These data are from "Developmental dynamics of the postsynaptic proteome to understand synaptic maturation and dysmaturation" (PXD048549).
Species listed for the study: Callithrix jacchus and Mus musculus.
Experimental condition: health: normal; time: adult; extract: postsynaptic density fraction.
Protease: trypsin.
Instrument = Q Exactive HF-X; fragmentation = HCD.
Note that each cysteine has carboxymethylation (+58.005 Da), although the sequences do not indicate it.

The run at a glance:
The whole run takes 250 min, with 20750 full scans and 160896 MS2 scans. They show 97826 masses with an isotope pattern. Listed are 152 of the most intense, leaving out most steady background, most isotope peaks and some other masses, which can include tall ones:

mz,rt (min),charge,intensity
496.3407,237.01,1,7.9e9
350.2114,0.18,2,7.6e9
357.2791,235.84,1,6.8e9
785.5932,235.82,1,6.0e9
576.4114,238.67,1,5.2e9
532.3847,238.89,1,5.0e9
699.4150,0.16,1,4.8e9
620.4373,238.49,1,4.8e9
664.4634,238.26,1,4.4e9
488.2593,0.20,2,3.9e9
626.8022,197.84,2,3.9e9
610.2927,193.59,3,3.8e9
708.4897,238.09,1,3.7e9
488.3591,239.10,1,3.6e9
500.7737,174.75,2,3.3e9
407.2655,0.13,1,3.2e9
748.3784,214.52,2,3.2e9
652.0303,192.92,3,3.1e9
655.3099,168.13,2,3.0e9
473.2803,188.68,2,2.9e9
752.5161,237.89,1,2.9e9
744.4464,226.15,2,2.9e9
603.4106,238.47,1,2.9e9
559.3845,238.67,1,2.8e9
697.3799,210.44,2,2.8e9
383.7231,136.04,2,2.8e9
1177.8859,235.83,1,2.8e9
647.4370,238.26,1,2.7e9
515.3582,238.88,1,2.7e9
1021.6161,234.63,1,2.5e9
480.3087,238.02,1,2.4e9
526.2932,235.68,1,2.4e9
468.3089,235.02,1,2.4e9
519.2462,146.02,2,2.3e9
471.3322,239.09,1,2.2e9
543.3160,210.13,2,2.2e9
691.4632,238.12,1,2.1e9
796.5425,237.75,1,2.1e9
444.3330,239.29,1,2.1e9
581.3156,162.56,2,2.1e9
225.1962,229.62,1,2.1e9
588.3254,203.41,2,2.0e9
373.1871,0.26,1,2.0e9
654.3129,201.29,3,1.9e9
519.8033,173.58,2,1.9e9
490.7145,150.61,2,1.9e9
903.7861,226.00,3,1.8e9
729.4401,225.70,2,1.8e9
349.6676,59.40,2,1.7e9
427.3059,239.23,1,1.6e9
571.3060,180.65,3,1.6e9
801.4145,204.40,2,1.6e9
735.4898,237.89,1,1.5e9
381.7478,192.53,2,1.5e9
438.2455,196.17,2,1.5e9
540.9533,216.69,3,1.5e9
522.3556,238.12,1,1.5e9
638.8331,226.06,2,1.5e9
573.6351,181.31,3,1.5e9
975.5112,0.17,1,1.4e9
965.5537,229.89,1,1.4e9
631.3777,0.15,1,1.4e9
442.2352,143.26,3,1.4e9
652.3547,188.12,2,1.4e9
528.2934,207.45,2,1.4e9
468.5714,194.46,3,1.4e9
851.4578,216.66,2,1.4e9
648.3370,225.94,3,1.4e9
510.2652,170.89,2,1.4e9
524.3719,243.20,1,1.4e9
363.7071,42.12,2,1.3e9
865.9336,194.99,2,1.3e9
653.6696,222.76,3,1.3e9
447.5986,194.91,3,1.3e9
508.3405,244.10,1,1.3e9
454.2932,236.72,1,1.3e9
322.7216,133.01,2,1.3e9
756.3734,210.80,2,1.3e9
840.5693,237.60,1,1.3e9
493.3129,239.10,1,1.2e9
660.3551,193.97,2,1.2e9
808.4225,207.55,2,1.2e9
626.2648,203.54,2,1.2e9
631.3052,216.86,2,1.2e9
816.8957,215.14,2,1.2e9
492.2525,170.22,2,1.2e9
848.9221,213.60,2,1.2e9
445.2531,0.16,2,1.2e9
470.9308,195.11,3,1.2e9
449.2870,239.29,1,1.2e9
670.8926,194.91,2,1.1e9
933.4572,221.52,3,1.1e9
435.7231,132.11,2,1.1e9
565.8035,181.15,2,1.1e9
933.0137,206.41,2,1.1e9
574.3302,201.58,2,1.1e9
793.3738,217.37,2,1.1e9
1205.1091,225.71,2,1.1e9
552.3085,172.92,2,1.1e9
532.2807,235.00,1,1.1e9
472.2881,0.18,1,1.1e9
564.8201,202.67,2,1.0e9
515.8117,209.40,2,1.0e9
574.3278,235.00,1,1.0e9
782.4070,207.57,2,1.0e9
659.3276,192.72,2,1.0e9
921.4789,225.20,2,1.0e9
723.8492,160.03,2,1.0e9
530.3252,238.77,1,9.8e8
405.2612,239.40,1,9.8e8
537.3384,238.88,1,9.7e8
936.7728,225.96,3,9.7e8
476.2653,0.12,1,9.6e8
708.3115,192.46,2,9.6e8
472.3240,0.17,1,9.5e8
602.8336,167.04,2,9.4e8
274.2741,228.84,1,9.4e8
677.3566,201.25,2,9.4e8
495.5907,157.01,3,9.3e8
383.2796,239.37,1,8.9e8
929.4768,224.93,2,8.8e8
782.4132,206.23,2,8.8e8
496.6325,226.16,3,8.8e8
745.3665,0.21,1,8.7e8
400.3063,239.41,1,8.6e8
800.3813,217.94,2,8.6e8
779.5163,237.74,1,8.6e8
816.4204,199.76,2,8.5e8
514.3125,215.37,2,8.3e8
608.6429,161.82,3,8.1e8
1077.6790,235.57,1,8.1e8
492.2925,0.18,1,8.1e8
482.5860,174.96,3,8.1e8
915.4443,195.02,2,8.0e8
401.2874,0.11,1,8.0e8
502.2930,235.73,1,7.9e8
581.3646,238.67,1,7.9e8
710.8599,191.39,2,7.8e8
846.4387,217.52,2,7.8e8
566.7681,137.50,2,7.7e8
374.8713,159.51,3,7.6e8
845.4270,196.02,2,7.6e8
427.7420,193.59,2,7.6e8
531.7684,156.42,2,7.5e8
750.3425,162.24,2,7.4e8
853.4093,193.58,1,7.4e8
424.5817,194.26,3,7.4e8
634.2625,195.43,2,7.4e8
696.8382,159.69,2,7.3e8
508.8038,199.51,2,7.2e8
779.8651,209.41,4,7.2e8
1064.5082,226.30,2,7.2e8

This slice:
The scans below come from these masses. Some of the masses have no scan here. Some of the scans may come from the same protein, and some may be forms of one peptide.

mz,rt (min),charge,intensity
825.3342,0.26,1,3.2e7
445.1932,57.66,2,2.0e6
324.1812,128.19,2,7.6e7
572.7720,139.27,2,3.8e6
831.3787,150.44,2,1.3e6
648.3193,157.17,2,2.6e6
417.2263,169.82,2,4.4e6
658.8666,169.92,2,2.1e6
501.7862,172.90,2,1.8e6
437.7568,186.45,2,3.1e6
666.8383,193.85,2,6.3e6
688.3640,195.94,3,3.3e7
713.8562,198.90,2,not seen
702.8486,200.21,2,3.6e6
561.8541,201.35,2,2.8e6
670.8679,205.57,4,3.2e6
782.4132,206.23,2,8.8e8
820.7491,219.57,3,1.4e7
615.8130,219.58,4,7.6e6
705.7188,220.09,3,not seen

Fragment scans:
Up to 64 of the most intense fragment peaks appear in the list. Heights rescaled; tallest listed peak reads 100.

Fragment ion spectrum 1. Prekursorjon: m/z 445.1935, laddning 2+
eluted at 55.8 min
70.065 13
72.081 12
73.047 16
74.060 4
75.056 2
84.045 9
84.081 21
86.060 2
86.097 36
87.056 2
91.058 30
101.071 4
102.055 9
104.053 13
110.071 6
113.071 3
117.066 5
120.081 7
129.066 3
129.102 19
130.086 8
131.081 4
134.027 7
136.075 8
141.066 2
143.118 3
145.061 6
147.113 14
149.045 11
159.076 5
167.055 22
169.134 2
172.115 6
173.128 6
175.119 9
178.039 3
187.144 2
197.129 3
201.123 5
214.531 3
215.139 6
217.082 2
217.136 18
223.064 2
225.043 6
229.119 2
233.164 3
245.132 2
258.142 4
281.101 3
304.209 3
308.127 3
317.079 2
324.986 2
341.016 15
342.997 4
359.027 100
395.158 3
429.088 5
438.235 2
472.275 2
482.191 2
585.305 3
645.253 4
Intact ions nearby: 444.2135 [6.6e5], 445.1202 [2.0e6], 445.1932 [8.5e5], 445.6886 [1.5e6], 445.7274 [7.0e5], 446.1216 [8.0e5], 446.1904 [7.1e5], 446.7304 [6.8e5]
Sequence: MLYSSCK (high)
Peak assignments:
ion	m/z
immonium K-NH3	84.081
immonium L/I	86.097
immonium M	104.053
y1-H2O	129.102
y1-NH3	130.086
immonium Y	136.075
y1	147.113
a2	217.136
b2	245.132
y2	308.127
y3	395.158
y4	482.191
y5	645.253

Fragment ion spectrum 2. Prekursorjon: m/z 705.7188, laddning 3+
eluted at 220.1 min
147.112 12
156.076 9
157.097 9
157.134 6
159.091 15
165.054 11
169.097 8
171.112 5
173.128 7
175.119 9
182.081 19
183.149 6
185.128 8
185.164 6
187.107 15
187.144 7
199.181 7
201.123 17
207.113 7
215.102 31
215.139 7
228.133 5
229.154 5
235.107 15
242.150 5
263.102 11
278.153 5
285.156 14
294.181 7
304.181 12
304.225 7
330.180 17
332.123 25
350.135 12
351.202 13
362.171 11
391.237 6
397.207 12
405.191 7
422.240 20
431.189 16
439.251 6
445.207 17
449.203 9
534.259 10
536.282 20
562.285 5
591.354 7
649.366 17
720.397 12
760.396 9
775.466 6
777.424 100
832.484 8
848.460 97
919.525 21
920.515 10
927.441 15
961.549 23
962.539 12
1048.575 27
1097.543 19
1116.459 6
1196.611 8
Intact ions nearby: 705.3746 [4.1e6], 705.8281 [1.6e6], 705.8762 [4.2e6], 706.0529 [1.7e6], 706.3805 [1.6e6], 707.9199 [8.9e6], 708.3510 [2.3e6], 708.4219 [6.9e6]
Sequence: KGEPISAEDLGVSGALTVLMK (fairly high)
Peak assignments:
ion	m/z
y1	147.112
b2-NH3	169.097
y2	278.153
y3	391.237
y5	591.354
y7	775.466
y8	832.484
y9	919.525
b9	927.441
b11	1097.543
b12	1196.611

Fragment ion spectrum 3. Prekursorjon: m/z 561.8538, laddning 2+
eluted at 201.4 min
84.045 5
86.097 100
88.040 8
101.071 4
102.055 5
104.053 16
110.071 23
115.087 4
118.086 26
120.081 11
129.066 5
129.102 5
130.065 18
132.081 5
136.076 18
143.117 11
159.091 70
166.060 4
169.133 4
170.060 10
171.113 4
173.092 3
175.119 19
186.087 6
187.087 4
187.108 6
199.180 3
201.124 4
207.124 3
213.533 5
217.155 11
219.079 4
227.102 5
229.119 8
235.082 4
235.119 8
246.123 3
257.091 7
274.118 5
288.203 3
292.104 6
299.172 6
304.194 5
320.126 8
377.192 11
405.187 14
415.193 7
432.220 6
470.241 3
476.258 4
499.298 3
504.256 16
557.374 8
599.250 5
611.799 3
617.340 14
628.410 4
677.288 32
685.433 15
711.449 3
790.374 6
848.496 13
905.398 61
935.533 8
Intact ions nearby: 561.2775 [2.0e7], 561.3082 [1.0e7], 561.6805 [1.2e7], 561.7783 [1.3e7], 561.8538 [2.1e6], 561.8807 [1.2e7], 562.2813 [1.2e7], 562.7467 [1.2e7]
Sequence: unidentified

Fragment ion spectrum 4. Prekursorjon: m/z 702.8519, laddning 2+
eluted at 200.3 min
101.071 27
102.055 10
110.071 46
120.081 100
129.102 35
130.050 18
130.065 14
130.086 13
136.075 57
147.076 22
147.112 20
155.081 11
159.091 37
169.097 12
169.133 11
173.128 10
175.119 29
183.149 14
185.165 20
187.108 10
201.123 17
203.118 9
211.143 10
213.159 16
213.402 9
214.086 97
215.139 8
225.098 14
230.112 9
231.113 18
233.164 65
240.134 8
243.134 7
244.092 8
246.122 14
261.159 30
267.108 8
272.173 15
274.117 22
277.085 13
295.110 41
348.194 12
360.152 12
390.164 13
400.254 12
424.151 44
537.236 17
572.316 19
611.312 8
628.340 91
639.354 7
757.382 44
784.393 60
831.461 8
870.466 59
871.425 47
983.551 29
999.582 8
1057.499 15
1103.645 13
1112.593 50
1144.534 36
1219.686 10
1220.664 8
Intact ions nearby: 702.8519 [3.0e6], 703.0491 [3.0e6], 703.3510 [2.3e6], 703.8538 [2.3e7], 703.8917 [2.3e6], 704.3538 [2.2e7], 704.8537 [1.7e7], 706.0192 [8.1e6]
Sequence: FLSWSPDNSPVR (high)
Peak assignments:
ion	m/z
immonium F	120.081
immonium W	159.091
y1	175.119
a2	233.164
b2	261.159
b3	348.194
y5	572.316
y7	784.393
y8	871.425
y9	1057.499
y10	1144.534

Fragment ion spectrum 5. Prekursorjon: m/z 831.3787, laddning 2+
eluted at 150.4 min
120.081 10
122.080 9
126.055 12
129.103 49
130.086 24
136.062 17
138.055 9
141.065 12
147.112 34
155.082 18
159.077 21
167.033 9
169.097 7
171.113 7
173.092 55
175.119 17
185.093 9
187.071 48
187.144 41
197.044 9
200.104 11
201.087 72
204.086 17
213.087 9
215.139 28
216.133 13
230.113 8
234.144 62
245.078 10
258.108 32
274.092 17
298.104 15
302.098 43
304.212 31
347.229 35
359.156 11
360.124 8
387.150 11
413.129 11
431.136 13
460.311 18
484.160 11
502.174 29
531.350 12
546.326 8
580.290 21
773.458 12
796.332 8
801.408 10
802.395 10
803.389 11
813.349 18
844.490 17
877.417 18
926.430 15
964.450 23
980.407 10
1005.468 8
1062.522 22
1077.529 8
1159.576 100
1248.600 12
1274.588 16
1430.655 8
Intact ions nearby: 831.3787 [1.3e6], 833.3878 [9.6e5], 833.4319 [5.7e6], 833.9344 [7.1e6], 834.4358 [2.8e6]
Sequence: AEGEDPGCANQALISK as its M+1 isotope (high)
Peak assignments:
ion	m/z
y1-H2O	129.103
y1-NH3	130.086
y1	147.112
internal-PG	155.082
internal-EG-CO	159.077
a2	173.092
internal-DP-CO	185.093
internal-EG	187.071
internal-QA	200.104
b2	201.087
internal-DP	213.087
y2-H2O	216.133
a3	230.113
y2	234.144
internal-ED	245.078
b3	258.108
internal-GED	302.098
y3	347.229
a4	359.156
b4	387.150
y4	460.311
b5	502.174
y5	531.350
y11(2+)	580.290
y8	844.490
y10	1062.522
y11	1159.576

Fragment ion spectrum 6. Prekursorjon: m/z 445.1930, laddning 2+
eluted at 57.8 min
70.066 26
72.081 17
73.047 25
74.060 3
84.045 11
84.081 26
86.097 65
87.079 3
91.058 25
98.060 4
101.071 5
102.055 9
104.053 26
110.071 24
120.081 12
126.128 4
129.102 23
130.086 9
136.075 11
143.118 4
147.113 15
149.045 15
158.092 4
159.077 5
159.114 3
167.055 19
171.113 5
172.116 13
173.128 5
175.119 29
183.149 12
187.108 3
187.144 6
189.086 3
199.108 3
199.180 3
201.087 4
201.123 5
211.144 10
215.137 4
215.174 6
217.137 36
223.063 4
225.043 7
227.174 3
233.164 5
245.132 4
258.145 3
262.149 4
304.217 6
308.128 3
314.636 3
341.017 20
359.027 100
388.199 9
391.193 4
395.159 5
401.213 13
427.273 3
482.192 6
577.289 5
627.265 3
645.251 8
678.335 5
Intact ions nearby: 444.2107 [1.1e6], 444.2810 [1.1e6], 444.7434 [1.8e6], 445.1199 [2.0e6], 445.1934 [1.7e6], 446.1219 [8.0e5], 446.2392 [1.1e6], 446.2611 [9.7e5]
The same precursor as scan 1, but 2 min later. The peaks in common include that scan's b2, y1, y2, y3, y4 and y5.
Sequence: MLYSSCK (high)
Peak assignments:
ion	m/z
immonium K-NH3	84.081
immonium L/I	86.097
immonium M	104.053
y1-H2O	129.102
y1-NH3	130.086
immonium Y	136.075
y1	147.113
a2	217.137
b2	245.132
y2	308.128
y3	395.159
y4	482.192
y5	645.251

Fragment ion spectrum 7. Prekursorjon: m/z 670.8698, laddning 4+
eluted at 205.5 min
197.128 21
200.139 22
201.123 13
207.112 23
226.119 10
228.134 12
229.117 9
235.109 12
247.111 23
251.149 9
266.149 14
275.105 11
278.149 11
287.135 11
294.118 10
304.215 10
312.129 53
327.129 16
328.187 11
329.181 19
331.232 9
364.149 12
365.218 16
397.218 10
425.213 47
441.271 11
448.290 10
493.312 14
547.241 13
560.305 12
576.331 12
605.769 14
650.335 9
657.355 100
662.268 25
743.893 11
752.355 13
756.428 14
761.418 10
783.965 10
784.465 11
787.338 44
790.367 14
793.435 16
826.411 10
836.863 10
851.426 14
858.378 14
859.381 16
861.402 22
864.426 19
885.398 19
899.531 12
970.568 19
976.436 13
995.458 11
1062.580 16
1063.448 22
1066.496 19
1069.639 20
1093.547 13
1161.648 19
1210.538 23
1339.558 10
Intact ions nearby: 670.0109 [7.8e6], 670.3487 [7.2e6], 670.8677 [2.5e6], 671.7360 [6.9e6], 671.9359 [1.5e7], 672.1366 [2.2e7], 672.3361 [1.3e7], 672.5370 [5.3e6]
Sequence: TANLDEEVNKGDILVVATGRPELVK (low)
Peak assignments:
ion	m/z
b3	287.135
y15(2+)	783.965
y15(2+)+i	784.465
y8	899.531
y9	970.568
y10	1069.639

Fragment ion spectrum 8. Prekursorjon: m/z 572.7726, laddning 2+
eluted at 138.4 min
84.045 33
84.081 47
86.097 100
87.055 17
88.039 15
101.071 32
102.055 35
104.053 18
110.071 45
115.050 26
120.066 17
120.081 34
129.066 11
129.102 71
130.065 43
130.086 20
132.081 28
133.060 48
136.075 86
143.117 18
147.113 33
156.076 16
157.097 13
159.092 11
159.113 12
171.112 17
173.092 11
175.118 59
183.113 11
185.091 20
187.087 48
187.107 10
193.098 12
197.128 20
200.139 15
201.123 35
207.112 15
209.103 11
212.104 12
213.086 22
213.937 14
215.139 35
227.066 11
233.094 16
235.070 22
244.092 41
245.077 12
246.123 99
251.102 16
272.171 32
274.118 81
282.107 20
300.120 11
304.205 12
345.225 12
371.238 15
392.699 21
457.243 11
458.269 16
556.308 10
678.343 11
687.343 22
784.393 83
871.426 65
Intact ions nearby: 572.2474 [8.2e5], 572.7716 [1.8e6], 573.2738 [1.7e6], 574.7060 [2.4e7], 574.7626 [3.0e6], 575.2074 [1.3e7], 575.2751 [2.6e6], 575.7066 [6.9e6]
Against scan 4, this peptide measures about 260.16 Da lighter. The peaks in common include scan 4's y1, y7 and y8.
Sequence: SWSPDNSPVR (high)
Peak assignments:
ion	m/z
immonium N	87.055
immonium D	88.039
immonium W	159.092
y1	175.118
a2	246.123
b2	274.118
internal-SPD-H2O	282.107
internal-SPD	300.120
y3	371.238
y7(2+)	392.699
y4	458.269
y6	687.343
y7	784.393
y8	871.426

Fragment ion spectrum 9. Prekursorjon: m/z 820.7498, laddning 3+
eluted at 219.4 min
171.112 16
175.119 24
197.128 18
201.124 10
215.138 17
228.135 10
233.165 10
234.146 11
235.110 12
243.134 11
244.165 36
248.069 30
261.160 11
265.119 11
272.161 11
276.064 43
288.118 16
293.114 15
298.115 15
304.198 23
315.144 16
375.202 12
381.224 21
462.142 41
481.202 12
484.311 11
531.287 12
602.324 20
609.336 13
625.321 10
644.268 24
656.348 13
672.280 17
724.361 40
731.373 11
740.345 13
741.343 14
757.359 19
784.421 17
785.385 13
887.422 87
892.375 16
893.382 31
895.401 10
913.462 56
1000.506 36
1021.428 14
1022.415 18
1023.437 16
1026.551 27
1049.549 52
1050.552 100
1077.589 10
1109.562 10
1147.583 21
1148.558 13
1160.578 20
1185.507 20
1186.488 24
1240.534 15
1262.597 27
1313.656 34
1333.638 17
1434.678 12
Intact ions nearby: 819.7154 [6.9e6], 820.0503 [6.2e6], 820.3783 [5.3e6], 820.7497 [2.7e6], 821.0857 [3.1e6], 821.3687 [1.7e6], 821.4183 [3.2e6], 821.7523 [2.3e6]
Sequence: KIEIGDGAELTADFLYDEVHPK (high)
Peak assignments:
ion	m/z
b4-NH3(2+)	234.146
y2	244.165
internal-TAD	288.118
y3	381.224
internal-DEVH	481.202
b4	484.311
y5	609.336
y6	724.361
b8	784.421
y7	887.422
b9	913.462
y8	1000.506
b10	1026.551
y9	1147.583
b21-H2O(2+)	1148.558
y10	1262.597
b13	1313.656
y11	1333.638
y12	1434.678
Likely interfering peptide: IFNIQLEDEGLYECEAENIR/3 at m/z 819.38, with y1 175.119, b2 261.160, b3 375.202, y4 531.287, y5 602.324, y7 892.375, y8 1021.428

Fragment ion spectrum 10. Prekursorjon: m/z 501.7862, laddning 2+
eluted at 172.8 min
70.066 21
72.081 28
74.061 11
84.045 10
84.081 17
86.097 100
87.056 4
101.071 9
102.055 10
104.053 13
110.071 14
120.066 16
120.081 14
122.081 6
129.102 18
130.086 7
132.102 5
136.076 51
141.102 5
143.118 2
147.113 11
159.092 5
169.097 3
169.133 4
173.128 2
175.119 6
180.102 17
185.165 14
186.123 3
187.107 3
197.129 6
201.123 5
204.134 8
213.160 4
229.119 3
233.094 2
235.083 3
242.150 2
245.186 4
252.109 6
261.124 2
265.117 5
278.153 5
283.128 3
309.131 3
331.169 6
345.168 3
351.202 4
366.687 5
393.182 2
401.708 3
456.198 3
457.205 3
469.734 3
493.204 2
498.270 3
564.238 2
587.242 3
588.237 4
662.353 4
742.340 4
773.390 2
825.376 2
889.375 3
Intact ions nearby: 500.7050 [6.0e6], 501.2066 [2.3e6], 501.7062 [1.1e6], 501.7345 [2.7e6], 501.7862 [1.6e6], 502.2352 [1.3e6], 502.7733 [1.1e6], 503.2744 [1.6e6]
Sequence: VLQGVIDMK (high)
Peak assignments:
ion	m/z
immonium V	72.081
immonium Q-NH3	84.045
immonium K-NH3	84.081
immonium L/I	86.097
immonium Q	101.071
immonium M	104.053
y1-H2O	129.102
y1-NH3	130.086
y1	147.113
a2	185.165
b2	213.160
y2-NH3	261.124
y2	278.153
y3	393.182
y6	662.353
y7-NH3	773.390
Likely interfering peptide: IM(ox)EDFFGK/2 at m/z 501.73, with y2 204.134, y3 351.202, y4 498.270, y6 742.340, y7 889.375

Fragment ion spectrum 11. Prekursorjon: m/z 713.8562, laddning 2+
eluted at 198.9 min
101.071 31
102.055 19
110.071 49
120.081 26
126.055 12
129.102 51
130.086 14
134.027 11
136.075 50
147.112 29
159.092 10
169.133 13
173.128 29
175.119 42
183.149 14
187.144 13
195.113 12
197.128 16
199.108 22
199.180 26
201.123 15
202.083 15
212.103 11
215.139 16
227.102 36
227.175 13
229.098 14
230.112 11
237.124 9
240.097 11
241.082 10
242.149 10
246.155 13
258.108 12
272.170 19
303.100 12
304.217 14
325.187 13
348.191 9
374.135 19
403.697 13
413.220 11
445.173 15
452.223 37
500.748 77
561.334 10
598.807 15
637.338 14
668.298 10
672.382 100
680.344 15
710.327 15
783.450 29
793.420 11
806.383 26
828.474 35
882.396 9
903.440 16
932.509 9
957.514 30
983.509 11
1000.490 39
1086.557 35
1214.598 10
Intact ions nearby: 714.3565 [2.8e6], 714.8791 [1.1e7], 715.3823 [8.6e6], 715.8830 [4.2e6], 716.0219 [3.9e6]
Sequence: SIPEPPPLCYPR (low) or SIPEPPPICYPR (low)
Peak assignments (top candidate):
ion	m/z
immonium E	102.055
immonium Y	136.075
a2	173.128
y1	175.119
b2	201.123
y2	272.170
y6(2+)	403.697
y7(2+)	452.223
y8(2+)	500.748
y6	806.383
y7	903.440
y8	1000.490

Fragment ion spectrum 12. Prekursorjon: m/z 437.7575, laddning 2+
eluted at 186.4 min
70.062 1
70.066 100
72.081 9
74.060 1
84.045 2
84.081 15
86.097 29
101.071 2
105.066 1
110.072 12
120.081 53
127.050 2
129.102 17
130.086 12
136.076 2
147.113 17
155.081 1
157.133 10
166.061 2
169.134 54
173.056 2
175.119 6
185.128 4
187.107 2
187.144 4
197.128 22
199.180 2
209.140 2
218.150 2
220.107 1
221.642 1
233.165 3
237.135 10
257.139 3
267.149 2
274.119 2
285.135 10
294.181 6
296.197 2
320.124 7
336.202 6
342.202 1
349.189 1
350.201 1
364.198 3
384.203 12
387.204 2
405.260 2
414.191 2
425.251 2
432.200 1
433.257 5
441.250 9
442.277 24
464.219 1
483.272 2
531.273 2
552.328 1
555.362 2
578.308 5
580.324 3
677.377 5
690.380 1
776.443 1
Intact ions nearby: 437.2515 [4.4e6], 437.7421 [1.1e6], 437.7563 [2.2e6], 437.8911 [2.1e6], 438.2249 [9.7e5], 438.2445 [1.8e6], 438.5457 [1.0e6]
Sequence: ALLLDMAK (fairly high)
Peak assignments:
ion	m/z
immonium K-NH3	84.081
immonium L/I	86.097
y1-H2O	129.102
y1-NH3	130.086
y1	147.113
a2	157.133
b2	185.128
y2	218.150
y3	349.189
y4	464.219
y6	690.380

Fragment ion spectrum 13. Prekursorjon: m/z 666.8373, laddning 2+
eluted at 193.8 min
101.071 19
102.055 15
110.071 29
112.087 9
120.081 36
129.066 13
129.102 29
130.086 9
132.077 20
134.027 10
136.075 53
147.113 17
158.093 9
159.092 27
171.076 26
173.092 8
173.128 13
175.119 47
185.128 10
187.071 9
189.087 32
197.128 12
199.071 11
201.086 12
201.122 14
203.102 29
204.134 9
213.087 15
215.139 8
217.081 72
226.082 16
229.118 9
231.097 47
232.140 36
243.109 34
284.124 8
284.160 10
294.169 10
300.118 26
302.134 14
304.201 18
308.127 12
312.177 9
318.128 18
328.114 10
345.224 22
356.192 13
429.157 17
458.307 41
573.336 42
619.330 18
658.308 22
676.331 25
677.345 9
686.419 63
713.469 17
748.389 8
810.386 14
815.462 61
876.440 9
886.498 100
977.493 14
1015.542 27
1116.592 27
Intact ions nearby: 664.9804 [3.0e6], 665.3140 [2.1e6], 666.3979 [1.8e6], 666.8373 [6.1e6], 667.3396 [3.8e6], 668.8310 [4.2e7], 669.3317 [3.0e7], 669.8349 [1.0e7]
Sequence: TDTEAELDLIGR (high)
Peak assignments:
ion	m/z
immonium E	102.055
immonium R-NH3	112.087
y1-NH3	158.093
internal-EA-CO	173.092
y1	175.119
a2	189.087
b2-H2O	199.071
internal-EA	201.086
internal-LD-CO	201.122
internal-TE-CO	203.102
internal-TE-H2O	213.087
b2	217.081
internal-LD	229.118
internal-TE	231.097
y2	232.140
internal-TEA-H2O	284.124
b3-H2O	300.118
internal-TEA	302.134
b3	318.128
y3	345.224
b4-H2O	429.157
y4	458.307
y5	573.336
y6	686.419
y7	815.462
y8	886.498
y9	1015.542
y10	1116.592

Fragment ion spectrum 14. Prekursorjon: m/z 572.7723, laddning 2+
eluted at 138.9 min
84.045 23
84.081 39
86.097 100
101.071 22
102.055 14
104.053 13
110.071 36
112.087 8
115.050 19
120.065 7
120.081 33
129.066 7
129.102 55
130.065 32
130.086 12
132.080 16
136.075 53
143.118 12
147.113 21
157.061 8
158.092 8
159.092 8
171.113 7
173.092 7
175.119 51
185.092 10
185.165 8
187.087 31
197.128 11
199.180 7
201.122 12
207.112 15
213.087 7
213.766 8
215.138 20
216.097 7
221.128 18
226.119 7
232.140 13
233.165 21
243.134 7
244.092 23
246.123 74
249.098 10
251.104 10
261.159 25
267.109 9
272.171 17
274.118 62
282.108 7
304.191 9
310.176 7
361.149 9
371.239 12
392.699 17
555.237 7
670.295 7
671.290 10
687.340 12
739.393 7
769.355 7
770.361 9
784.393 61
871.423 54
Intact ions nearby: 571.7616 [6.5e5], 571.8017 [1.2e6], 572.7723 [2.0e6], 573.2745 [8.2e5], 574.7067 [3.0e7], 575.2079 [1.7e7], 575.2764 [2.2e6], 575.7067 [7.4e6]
The same precursor as scan 8. The peaks in common include scan 8's b2, y1, y3, y6, y7, y7(2+) and y8.
Sequence: SWSPDNSPVR (high)
Peak assignments:
ion	m/z
immonium R-NH3	112.087
y1-NH3	158.092
immonium W	159.092
y1	175.119
a2	246.123
b2	274.118
b3	361.149
y3	371.239
y7(2+)	392.699
y6	687.340
y7	784.393
y8	871.423

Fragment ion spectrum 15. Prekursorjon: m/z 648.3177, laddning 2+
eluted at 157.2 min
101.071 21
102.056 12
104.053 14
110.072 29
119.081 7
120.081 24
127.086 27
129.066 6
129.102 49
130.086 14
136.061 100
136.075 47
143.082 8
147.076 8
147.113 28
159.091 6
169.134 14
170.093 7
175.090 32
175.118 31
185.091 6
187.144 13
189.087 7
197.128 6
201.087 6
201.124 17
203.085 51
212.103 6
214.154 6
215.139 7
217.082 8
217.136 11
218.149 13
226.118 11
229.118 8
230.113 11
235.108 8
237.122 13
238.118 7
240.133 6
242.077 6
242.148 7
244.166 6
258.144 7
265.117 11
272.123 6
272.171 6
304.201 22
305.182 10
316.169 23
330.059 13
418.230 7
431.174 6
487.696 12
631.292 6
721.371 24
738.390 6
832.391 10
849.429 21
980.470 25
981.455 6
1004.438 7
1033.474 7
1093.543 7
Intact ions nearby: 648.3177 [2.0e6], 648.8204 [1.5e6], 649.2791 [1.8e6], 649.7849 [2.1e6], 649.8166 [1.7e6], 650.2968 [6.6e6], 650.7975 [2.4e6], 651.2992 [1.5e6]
Sequence: AMLMQSTVESAK (high)
Peak assignments:
ion	m/z
immonium Q	101.071
immonium E	102.056
immonium M	104.053
y1-H2O	129.102
y1-NH3	130.086
y1	147.113
a2	175.090
y2-NH3	201.124
b2	203.085
y2	218.149
y3	305.182
b3	316.169
y7	721.371
y8	849.429
y9	980.470

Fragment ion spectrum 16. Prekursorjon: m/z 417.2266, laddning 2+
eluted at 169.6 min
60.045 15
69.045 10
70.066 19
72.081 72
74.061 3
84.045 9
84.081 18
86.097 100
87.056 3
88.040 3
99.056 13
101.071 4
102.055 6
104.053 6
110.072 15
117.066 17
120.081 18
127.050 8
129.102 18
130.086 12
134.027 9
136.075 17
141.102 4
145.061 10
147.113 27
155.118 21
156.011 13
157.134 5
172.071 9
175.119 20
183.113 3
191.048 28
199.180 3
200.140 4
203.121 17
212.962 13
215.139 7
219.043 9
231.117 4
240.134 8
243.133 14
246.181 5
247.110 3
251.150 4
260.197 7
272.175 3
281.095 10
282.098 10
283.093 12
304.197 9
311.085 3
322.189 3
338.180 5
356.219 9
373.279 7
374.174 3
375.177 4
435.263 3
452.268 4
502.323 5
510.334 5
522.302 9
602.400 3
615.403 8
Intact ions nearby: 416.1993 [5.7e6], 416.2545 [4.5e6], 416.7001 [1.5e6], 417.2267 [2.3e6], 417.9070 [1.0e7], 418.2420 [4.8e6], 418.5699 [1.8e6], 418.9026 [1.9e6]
Sequence: GCLELIK (high)
Peak assignments:
ion	m/z
immonium E-H2O	84.045
immonium K-NH3	84.081
immonium L/I	86.097
immonium E	102.055
y1-H2O	129.102
y1-NH3	130.086
y1	147.113
a2	191.048
b2	219.043
y2	260.197
internal-LEL	356.219
y3	373.279
y4	502.323
y5	615.403

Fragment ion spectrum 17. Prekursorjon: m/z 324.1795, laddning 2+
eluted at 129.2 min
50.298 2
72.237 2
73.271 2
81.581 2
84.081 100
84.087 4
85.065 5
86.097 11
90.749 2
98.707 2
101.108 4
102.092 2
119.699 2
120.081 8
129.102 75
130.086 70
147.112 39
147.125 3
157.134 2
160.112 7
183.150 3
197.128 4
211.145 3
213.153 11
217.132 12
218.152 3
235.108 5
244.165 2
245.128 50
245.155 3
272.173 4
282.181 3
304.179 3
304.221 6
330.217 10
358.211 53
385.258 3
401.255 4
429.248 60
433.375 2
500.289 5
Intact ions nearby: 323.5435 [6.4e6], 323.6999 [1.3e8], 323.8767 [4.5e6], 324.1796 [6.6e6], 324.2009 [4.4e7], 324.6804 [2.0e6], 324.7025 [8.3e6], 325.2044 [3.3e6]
Sequence: FPAGGAK (fairly high)
Peak assignments:
ion	m/z
immonium K-NH3	84.081
immonium K	101.108
immonium F	120.081
y1-H2O	129.102
y1-NH3	130.086
y1	147.112
a2	217.132
y2	218.152
b2	245.128
y6	500.289

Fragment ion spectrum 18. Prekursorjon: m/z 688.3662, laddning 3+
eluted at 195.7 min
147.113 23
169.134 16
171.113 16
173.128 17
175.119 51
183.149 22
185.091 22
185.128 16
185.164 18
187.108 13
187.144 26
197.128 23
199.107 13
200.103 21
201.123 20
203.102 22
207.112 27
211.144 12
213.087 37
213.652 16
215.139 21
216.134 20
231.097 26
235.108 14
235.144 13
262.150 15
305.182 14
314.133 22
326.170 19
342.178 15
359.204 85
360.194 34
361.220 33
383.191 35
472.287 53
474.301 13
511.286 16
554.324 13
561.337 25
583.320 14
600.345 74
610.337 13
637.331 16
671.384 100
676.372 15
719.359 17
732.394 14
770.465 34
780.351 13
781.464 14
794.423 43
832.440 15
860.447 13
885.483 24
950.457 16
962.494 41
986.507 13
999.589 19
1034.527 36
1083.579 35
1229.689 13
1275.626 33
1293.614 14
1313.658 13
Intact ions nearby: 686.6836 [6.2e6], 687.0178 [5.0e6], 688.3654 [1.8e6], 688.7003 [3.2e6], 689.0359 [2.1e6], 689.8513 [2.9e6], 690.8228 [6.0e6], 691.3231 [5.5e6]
Sequence: ETIGLVHTEPTDVAQLPSR (high)
Peak assignments:
ion	m/z
internal-IG	171.113
y1	175.119
internal-LP-CO	183.149
internal-PS	185.091
internal-TI-CO	187.144
internal-TI-H2O	197.128
internal-PT	199.107
internal-AQ	200.103
a2	203.102
internal-LP	211.144
b2-H2O	213.087
internal-TI	215.139
b2	231.097
y2	262.150
internal-PTD	314.133
b3-H2O	326.170
y3-NH3	342.178
y3	359.204
b4-H2O	383.191
y4	472.287
y5-NH3	583.320
y5	600.345
y6	671.384
b7-H2O	732.394
y16(2+)	860.447
y8	885.483
b9-H2O	962.494
y10	1083.579
b12-H2O	1275.626
b12	1293.614
y12	1313.658

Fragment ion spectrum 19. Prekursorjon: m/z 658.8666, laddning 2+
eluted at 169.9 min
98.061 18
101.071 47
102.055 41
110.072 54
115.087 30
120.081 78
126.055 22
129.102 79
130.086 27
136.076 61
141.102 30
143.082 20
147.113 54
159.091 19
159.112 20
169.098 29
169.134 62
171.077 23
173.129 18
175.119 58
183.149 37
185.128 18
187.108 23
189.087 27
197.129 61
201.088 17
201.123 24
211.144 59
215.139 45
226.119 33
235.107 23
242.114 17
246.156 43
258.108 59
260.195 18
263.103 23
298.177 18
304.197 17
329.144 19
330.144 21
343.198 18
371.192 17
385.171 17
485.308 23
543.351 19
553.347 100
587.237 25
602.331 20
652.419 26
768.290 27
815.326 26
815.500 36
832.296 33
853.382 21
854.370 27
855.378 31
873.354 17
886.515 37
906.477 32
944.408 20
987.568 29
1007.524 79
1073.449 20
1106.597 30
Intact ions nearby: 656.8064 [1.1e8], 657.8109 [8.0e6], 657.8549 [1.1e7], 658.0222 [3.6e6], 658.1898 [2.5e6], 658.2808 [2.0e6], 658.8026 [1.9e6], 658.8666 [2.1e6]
Sequence: LPVTTTESEVIK (high)
Peak assignments:
ion	m/z
immonium E	102.055
y1-H2O	129.102
y1-NH3	130.086
y1	147.113
a2	183.149
b2	211.144
y2	260.195
y11(2+)	602.331
y8	906.477
y9	1007.524
y10	1106.597

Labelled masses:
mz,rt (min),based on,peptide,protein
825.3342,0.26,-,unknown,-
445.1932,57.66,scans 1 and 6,MLYSSCK,TWF2 (or a close relative)
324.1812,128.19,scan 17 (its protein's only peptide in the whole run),FPAGGAK,Uncharacterized protein (Q3V1I2) (rests on one peptide)
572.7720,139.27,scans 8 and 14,SWSPDNSPVR,TWF2
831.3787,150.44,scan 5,AEGEDPGCANQALISK as its M+1 isotope,Arhgap23
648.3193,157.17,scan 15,AMLMQSTVESAK,MTHFD1
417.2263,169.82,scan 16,GCLELIK,MTHFD1
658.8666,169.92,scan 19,LPVTTTESEVIK,MTHFD1
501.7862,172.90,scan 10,VLQGVIDMK,Armc8
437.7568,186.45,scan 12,ALLLDMAK,KNDC1
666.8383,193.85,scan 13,TDTEAELDLIGR,MTHFD1
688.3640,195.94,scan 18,ETIGLVHTEPTDVAQLPSR,TWF2
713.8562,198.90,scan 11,SIPEPPPLCYPR (I or L uncertain),Arhgap23
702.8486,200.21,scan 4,FLSWSPDNSPVR,TWF2
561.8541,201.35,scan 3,unknown,-
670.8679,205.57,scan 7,TANLDEEVNKGDILVVATGRPELVK (uncertain),"MTHFD1, if the peptide is right"
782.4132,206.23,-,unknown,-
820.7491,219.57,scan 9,KIEIGDGAELTADFLYDEVHPK,TWF2
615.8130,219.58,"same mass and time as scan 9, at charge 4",KIEIGDGAELTADFLYDEVHPK,TWF2
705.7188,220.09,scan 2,KGEPISAEDLGVSGALTVLMK,MTHFD1

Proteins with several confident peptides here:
- Scans 1, 4, 6, 8, 9, 14 and 18: 5 peptides of Twinfilin actin binding protein 2 (TWF2, F7HZH5). These scans cover residues 85-96, 210-228, 270-276 and 294-315 of its 349 residues. 1 of the peptides could also come from a close relative.
- Scans 2, 13, 15, 16 and 19: 5 peptides of C-1-tetrahydrofolate synthase, cytoplasmic (MTHFD1, A0A8I3ZZ26). These scans cover residues 72-83, 151-157, 322-333, 637-657 and 802-813 of its 976 residues. Scan 7 may belong here too.
- Scans 5 and 11: 2 peptides of Rho GTPase-activating protein 23 (Arhgap23, Q69ZH9, Mus musculus). These scans cover residues 181-192 and 805-820 of its 1483 residues.